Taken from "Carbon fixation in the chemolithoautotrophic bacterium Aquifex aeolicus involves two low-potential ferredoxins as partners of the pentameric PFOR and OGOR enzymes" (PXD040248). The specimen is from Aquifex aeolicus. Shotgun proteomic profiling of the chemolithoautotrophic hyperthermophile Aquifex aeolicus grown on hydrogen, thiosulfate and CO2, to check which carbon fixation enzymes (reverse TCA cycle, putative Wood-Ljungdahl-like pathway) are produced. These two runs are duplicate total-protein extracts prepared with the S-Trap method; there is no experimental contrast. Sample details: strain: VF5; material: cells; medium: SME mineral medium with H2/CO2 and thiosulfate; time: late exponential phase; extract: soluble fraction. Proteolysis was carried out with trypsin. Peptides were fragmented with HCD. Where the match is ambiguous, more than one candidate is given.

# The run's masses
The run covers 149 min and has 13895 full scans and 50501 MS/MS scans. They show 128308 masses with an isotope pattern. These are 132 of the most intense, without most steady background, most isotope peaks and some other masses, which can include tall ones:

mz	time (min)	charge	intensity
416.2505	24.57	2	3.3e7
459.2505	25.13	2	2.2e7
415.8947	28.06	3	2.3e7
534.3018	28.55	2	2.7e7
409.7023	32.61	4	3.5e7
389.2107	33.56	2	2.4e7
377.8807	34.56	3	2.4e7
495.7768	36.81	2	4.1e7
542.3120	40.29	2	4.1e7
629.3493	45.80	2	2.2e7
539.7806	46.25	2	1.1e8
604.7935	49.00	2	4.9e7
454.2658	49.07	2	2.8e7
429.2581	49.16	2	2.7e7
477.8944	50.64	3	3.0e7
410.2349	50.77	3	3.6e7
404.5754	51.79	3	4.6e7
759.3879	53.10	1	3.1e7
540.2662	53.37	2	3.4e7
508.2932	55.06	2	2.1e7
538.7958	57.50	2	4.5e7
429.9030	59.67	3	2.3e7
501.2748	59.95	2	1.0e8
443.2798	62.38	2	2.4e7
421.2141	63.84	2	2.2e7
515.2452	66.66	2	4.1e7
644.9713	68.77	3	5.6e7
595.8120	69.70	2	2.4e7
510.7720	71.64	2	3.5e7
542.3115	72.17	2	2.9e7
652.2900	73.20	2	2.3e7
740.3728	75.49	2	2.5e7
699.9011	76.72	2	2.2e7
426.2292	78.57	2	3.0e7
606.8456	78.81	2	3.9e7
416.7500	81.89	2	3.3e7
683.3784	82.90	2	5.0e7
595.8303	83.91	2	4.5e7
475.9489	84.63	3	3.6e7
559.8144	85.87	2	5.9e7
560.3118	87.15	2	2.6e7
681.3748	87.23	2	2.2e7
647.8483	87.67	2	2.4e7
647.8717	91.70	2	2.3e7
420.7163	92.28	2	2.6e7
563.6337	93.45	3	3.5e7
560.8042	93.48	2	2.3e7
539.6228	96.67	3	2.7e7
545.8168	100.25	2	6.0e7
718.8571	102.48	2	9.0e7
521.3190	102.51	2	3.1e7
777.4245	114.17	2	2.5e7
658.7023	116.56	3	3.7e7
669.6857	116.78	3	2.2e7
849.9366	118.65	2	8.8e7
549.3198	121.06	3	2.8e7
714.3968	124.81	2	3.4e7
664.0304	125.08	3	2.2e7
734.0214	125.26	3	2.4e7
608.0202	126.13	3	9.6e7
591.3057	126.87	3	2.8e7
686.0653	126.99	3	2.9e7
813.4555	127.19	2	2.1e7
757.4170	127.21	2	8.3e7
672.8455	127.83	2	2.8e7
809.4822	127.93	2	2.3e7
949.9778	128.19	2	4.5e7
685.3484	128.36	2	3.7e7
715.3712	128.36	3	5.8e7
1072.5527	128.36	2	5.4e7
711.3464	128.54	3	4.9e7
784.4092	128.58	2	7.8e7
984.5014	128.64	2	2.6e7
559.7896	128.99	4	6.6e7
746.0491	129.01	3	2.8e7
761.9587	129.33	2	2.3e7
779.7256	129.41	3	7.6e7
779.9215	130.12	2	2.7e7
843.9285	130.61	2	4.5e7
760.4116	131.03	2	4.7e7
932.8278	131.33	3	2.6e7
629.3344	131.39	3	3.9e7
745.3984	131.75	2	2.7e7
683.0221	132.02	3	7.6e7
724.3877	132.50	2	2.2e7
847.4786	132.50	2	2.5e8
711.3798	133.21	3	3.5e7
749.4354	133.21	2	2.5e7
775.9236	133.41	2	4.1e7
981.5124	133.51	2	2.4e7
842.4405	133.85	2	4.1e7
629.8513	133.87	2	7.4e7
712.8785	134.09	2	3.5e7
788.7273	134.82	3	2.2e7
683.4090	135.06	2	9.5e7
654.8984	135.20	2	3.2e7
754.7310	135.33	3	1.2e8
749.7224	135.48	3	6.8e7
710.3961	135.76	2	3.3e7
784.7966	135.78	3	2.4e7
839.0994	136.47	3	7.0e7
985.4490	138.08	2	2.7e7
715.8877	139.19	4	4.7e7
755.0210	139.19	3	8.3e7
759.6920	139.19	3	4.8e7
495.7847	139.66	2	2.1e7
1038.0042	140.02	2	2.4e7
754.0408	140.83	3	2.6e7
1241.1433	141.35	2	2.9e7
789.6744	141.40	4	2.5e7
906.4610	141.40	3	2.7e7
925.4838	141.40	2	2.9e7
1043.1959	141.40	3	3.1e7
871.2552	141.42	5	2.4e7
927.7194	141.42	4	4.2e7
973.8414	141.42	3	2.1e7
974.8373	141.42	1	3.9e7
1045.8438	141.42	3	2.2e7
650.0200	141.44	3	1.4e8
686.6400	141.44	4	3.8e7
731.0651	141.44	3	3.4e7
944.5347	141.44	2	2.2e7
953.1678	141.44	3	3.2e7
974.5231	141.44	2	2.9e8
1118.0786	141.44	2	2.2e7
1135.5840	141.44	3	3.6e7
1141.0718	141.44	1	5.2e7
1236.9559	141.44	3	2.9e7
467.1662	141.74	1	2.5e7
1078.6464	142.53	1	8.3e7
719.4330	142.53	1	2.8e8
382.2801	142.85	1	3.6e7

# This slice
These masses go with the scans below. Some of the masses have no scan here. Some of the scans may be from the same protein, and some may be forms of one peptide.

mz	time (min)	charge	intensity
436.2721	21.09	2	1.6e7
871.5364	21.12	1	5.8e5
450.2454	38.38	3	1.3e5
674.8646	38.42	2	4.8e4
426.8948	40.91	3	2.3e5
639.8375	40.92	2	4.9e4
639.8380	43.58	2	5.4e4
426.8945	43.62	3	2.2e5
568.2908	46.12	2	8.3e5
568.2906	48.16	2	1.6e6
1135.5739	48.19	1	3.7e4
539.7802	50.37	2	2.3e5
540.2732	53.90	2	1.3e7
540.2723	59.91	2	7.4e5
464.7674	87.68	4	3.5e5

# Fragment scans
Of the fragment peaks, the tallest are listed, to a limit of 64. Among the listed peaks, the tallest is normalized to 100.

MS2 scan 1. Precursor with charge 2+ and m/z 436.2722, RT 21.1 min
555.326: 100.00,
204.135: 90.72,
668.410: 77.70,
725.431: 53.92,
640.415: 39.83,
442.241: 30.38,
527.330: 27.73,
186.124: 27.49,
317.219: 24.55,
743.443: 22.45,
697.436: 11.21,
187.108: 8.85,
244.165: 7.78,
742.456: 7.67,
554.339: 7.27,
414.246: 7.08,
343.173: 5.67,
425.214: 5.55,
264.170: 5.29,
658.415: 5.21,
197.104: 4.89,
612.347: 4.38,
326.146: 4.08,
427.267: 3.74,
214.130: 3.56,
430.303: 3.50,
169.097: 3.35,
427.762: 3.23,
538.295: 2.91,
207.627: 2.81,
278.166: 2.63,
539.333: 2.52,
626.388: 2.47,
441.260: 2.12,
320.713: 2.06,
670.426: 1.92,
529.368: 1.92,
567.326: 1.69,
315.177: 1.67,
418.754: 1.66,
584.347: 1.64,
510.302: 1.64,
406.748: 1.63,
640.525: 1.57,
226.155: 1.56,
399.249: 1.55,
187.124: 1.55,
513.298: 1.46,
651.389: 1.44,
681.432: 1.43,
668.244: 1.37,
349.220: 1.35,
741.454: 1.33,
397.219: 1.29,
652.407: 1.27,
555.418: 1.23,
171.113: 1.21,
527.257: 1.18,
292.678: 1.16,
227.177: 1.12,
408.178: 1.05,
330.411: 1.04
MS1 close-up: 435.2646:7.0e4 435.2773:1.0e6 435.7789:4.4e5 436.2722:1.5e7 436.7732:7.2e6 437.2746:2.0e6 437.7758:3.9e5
Fragment annotation: {"171.113": "int LG", "186.124": "y2-H2O", "187.108": "y2-NH3", "197.104": "b2-NH3", "204.135": "y2", "214.130": "b2", "227.177": "int IL", "278.166": "b5^2", "315.177": "a3", "317.219": "y3", "326.146": "b3-NH3", "343.173": "b3", "399.249": "y7-NH3^2", "414.246": "a4", "425.214": "b4-NH3", "427.267": "parent-H2O^2", "427.762": "parent-NH3^2", "430.303": "y4", "442.241": "b4", "527.330": "a5", "529.368": "y5", "538.295": "b5-NH3", "555.326": "b5", "640.415": "a6", "651.389": "b6-NH3", "658.415": "y6", "668.410": "b6", "697.436": "a7", "725.431": "b7"}
Sequence: GREVILGK - 0.99

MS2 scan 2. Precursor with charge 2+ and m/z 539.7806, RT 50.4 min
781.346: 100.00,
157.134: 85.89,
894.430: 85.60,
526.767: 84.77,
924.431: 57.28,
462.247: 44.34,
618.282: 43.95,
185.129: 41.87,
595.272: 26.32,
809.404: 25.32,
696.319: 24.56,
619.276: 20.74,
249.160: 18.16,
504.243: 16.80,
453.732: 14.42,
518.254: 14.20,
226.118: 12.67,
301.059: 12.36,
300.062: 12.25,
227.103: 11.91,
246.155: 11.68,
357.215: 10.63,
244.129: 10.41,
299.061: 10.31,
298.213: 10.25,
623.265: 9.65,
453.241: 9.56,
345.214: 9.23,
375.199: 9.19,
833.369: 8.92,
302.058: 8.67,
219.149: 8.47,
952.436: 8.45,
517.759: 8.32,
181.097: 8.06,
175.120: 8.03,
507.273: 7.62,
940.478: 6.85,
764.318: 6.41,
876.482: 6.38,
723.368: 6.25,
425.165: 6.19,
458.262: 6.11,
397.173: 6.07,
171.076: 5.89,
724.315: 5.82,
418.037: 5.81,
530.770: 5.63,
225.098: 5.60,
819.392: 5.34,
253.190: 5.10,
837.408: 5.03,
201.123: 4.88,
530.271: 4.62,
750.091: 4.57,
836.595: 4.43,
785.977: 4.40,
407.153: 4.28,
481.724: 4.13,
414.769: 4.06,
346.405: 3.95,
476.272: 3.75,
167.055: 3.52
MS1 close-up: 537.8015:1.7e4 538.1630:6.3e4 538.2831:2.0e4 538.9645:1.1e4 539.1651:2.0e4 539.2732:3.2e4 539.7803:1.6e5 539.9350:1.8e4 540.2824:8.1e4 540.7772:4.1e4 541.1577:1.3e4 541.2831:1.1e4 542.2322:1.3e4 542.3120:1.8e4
Fragment annotation: {"157.134": "a2", "175.120": "y1", "185.129": "b2", "246.155": "y2", "298.213": "b3", "375.199": "y3", "407.153": "int YNE", "504.243": "y4", "530.770": "parent-H2O^2", "618.282": "y5", "764.318": "y6-NH3", "781.346": "y6", "894.430": "y7"}
Sequence: AIIYNEEAR - 0.99

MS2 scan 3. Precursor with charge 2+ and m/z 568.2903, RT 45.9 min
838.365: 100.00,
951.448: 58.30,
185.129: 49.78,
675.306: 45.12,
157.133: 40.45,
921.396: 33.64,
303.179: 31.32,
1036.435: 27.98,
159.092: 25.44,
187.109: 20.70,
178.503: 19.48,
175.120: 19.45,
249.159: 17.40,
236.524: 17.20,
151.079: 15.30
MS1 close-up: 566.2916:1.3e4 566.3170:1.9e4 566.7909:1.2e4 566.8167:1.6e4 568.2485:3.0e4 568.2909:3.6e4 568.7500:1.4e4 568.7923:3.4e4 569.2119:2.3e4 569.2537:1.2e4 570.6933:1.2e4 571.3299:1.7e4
Fragment annotation: {"157.133": "a2", "175.120": "y1", "185.129": "b2", "675.306": "y5", "838.365": "y6", "951.448": "y7"}
Sequence: AIIYNE(cam)EAR - 0.35; AIIYNEE(cam)AR - 0.35
Too few site-determining ions to place the modification firmly.

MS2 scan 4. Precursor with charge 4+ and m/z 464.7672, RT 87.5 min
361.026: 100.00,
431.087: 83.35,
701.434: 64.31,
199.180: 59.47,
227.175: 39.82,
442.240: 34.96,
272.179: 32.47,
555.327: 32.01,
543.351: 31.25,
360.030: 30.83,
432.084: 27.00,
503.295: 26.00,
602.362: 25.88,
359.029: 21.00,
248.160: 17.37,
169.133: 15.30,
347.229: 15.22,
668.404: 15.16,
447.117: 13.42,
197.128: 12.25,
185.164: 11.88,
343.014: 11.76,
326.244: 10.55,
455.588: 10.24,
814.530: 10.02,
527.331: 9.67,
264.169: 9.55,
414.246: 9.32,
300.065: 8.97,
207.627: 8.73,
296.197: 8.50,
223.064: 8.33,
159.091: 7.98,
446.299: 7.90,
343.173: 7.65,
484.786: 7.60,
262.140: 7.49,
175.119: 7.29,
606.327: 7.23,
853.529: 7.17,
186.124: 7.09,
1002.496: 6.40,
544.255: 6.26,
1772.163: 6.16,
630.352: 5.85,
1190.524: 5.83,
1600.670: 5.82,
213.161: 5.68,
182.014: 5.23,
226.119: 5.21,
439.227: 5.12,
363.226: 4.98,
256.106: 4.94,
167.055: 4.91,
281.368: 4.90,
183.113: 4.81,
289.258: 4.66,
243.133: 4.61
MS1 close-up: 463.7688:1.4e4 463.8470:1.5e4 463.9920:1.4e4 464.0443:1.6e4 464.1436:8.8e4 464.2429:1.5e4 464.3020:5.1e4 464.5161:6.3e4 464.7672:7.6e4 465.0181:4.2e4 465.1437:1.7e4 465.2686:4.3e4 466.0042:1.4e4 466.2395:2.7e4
Fragment annotation: {"159.091": "imm(W)", "248.160": "y2", "272.179": "y5^2", "296.197": "int PVV", "326.244": "int VIL", "343.173": "b3", "347.229": "y3", "363.226": "b7^2", "414.246": "a4", "442.240": "b4", "446.299": "y4", "484.786": "b9^2", "527.331": "a5", "543.351": "y5", "555.327": "b5", "606.327": "b11^2", "668.404": "b6", "853.529": "b8"}
Sequence: GREVILGKN(deam)WGTPVVTK via the M+1 peak - 0.90

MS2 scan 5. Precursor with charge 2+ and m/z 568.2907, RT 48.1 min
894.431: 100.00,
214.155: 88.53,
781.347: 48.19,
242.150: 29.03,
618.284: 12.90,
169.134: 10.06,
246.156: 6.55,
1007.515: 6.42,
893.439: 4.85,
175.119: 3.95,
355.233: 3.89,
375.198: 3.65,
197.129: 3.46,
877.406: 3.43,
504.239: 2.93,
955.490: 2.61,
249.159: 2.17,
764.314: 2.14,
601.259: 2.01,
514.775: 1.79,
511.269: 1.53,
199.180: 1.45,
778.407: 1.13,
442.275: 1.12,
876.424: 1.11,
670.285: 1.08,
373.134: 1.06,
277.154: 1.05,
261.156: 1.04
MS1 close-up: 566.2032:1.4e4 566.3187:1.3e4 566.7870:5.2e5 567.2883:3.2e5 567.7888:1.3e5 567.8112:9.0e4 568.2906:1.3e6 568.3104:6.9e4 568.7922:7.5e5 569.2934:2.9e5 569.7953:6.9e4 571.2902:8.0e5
Against scan 2, this peptide measures about 57.02 Da heavier. Shared peaks include that scan's y1, y2, y3, y4, y5, y6 and y7. Moved by the same mass: that scan's b2 to 242.150, b3 to 355.233.
Fragment annotation: {"175.119": "y1", "214.155": "a2", "242.150": "b2", "246.156": "y2", "249.159": "int IY-CO", "277.154": "int IY", "355.233": "b3", "373.134": "int NEE", "375.198": "y3", "504.239": "y4", "601.259": "y5-NH3", "618.284": "y5", "764.314": "y6-NH3", "781.347": "y6", "876.424": "y7-H2O", "877.406": "y7-NH3", "894.431": "y7", "1007.515": "y8"}
Sequence: (cam)-AIIYNEEAR - 0.85

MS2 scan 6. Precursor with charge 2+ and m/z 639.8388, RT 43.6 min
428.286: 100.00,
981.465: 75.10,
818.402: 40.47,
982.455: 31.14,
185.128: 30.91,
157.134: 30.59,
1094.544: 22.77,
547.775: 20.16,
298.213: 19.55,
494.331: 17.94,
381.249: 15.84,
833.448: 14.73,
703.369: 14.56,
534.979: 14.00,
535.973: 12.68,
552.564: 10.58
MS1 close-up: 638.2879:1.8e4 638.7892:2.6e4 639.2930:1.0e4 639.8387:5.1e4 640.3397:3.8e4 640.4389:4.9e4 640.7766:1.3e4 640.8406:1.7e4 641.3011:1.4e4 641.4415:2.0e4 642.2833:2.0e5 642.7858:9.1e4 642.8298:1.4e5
Relative to scan 2, this peptide measures about 200.12 Da heavier. Shared peaks include scan 2's b2 and b3. Shifted by that mass: that scan's y5 to 818.402 (y7 here), y6 to 981.465 (y8 here), y7 to 1094.544 (y9 here).
Fragment annotation: {"157.134": "a2", "185.128": "b2", "298.213": "b3", "547.775": "y9^2", "703.369": "y6", "818.402": "y7", "981.465": "y8", "1094.544": "y9"}
Sequence: AIIYN(deam)EEARAK - 0.90

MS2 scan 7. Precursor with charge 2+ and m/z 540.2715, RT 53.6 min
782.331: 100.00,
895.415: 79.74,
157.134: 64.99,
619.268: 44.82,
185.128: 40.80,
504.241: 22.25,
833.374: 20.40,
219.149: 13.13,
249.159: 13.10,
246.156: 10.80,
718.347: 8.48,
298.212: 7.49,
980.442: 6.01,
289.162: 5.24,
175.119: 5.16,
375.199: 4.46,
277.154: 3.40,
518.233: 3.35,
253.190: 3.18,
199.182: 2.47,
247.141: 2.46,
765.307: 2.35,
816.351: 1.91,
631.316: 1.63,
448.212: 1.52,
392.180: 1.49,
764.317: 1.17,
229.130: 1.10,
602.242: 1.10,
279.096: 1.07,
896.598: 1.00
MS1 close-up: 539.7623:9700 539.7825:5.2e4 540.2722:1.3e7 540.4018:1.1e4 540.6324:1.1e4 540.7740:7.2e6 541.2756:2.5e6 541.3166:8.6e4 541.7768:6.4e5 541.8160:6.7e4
Against scan 2, this peptide measures about 0.98 Da heavier. Shared peaks include scan 2's b2, b3, y1, y2, y3 and y4. Shifted by that mass: that scan's y5 to 619.268, y6 to 782.331, y7 to 895.415.
Fragment annotation: {"157.134": "a2", "175.119": "y1", "185.128": "b2", "229.130": "y2-NH3", "246.156": "y2", "249.159": "int IY-CO", "277.154": "int IY", "279.096": "int YN(deam)", "298.212": "b3", "375.199": "y3", "392.180": "int IYN(deam)", "448.212": "y7^2", "504.241": "y4", "602.242": "y5-NH3", "619.268": "y5", "764.317": "y6-H2O", "765.307": "y6-NH3", "782.331": "y6", "895.415": "y7"}
Sequence: AIIYN(deam)EEAR - 0.99

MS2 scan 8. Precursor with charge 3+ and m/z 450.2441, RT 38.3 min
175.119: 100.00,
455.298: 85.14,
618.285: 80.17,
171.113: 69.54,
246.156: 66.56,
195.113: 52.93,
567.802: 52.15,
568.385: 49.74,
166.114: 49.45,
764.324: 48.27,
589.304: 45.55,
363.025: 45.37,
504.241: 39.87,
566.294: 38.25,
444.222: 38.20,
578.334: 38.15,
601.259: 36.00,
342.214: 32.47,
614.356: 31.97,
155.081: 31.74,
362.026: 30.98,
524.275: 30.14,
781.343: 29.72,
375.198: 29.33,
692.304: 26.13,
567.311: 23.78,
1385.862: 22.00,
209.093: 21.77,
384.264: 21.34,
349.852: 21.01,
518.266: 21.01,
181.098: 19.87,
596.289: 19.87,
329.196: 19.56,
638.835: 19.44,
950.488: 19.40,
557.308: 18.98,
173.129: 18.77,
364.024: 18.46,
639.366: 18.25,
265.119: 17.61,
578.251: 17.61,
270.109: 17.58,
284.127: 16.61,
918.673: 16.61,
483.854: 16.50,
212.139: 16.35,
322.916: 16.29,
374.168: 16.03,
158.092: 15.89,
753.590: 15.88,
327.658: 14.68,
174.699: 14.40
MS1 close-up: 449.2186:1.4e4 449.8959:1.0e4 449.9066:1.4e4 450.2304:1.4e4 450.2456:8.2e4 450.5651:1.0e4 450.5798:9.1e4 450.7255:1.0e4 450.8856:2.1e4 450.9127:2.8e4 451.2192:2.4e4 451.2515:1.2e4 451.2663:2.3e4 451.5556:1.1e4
Relative to scan 5, the neutral mass is about 213.14 Da heavier. Recurring here: that scan's y1, y2, y3, y4, y5 and y6. Shifted by that mass: that scan's b2 to 455.298 (b5 here), b3 to 568.385 (b6 here).
Fragment annotation: {"158.092": "y1-NH3", "175.119": "y1", "246.156": "y2", "342.214": "b4", "375.198": "y3", "455.298": "b5", "504.241": "y4", "568.385": "b6", "601.259": "y5-NH3", "618.285": "y5", "764.324": "y6-NH3", "781.343": "y6"}
Sequence: AAKAIIYNEEAR - 0.99

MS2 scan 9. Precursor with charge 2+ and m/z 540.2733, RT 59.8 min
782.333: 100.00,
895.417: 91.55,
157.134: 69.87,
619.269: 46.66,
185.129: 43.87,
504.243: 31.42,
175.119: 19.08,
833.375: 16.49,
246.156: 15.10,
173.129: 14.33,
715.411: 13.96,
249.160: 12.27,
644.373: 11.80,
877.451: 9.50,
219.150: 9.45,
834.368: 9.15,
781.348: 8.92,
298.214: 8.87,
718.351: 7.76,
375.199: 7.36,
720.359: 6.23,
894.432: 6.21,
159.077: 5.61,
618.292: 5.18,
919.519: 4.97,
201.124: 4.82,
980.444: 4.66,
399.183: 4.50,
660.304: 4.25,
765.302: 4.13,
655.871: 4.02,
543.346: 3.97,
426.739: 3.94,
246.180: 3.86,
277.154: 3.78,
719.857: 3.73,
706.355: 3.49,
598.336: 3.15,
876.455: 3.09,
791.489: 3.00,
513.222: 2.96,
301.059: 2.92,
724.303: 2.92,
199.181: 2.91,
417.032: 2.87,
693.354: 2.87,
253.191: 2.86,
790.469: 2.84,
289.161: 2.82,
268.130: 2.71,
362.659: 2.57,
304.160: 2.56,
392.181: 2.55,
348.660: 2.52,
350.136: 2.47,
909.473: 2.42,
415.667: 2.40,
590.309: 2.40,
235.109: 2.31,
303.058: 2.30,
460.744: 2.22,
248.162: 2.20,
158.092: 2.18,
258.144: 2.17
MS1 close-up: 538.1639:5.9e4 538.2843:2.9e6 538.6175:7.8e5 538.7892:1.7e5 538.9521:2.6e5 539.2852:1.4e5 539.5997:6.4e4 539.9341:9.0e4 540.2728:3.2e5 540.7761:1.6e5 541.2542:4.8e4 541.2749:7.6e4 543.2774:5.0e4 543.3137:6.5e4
Same precursor as scan 7, but 6 min later. The peaks in common include scan 7's b3, y1, y2, y3, y4, y5, y6 and y7.
Fragment annotation: {"157.134": "a2", "158.092": "y1-NH3", "175.119": "y1", "185.129": "b2", "246.156": "y2", "249.160": "int IY-CO", "277.154": "int IY", "298.214": "b3", "375.199": "y3", "392.181": "int IYN(deam)", "504.243": "y4", "619.269": "y5", "765.302": "y6-NH3", "782.333": "y6", "895.417": "y7"}
Sequence: AIIYN(deam)EEAR - 0.99

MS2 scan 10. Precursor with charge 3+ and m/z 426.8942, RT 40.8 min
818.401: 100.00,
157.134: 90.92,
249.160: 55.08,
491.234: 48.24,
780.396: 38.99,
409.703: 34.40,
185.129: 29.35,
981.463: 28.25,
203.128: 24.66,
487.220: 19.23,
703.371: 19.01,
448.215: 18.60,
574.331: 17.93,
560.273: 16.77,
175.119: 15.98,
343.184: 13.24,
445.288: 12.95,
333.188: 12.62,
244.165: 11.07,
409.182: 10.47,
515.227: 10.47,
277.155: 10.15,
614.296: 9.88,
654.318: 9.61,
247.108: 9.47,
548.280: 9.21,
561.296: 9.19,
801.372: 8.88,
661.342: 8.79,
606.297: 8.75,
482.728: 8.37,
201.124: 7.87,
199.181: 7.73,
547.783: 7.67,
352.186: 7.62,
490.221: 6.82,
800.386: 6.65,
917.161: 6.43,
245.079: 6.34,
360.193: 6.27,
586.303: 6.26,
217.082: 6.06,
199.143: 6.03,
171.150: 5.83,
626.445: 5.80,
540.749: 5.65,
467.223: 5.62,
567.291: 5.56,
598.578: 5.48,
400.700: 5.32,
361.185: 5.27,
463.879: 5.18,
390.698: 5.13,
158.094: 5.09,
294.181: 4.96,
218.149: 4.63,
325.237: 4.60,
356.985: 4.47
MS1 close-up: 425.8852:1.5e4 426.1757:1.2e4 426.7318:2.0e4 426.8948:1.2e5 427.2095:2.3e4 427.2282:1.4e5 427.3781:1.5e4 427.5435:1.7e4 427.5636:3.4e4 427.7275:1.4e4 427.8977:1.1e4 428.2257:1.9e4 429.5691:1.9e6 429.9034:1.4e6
The same neutral mass as scan 6, in a different charge state, but 3 min earlier. Shared peaks include scan 6's b2, y6, y7, y8 and y9^2.
Fragment annotation: {"157.134": "a2", "185.129": "b2", "201.124": "y2-NH3", "217.082": "int N(deam)E-CO", "218.149": "y2", "245.079": "int N(deam)E", "249.160": "int IY-CO", "277.155": "int IY", "343.184": "y6-H2O^2", "352.186": "y6^2", "400.700": "y7-H2O^2", "409.703": "y7^2", "445.288": "y4", "482.728": "y8-NH3^2", "491.234": "y8^2", "547.783": "y9^2", "548.280": "y9^2 isotope", "574.331": "y5", "703.371": "y6", "800.386": "y7-H2O", "801.372": "y7-NH3", "818.401": "y7", "981.463": "y8"}
Sequence: AIIYN(deam)EEARAK - 0.99

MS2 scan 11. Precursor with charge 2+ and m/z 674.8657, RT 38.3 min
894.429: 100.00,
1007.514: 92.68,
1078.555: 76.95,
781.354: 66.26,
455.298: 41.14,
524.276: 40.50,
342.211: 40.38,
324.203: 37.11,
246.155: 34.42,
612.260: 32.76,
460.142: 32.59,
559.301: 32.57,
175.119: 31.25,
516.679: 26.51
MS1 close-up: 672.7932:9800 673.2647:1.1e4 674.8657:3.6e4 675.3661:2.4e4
The same neutral mass as scan 8, at another charge and at about the same time. The peaks in common include scan 8's b4, b5, y1, y2 and y6.
Fragment annotation: {"175.119": "y1", "246.155": "y2", "324.203": "b4-H2O", "342.211": "b4", "455.298": "b5", "781.354": "y6", "894.429": "y7", "1007.514": "y8", "1078.555": "y9"}
Sequence: AAKAIIYNEEAR - 0.99

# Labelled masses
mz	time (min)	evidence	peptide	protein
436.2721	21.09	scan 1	GREVILGK	groEL
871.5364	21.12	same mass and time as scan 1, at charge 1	GREVILGK	groEL
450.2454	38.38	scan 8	AAKAIIYNEEAR	groEL
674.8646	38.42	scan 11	AAKAIIYNEEAR	groEL
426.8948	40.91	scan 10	AIIYN(deam)EEARAK	groEL
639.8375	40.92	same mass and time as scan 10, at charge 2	AIIYN(deam)EEARAK	groEL
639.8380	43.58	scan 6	AIIYN(deam)EEARAK	groEL
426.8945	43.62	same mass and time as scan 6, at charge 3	AIIYN(deam)EEARAK	groEL
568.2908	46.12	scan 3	AIIYNE(cam)EAR (only a guess)	groEL, if the peptide is right
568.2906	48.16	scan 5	(cam)-AIIYNEEAR	groEL
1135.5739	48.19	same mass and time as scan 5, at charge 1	(cam)-AIIYNEEAR	groEL
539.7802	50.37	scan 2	AIIYNEEAR	groEL
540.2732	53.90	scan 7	AIIYN(deam)EEAR	groEL
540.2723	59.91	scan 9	AIIYN(deam)EEAR	groEL
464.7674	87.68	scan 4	GREVILGKN(deam)WGTPVVTK via the M+1 peak	groEL

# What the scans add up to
- Scans 1, 2, 4, 5, 6, 7, 8, 9, 10 and 11: 5 peptides of Chaperonin GroEL (groEL, O67943). These scans cover residues 2-15 and 35-51 of its 545 residues. Scan 3 may belong here too.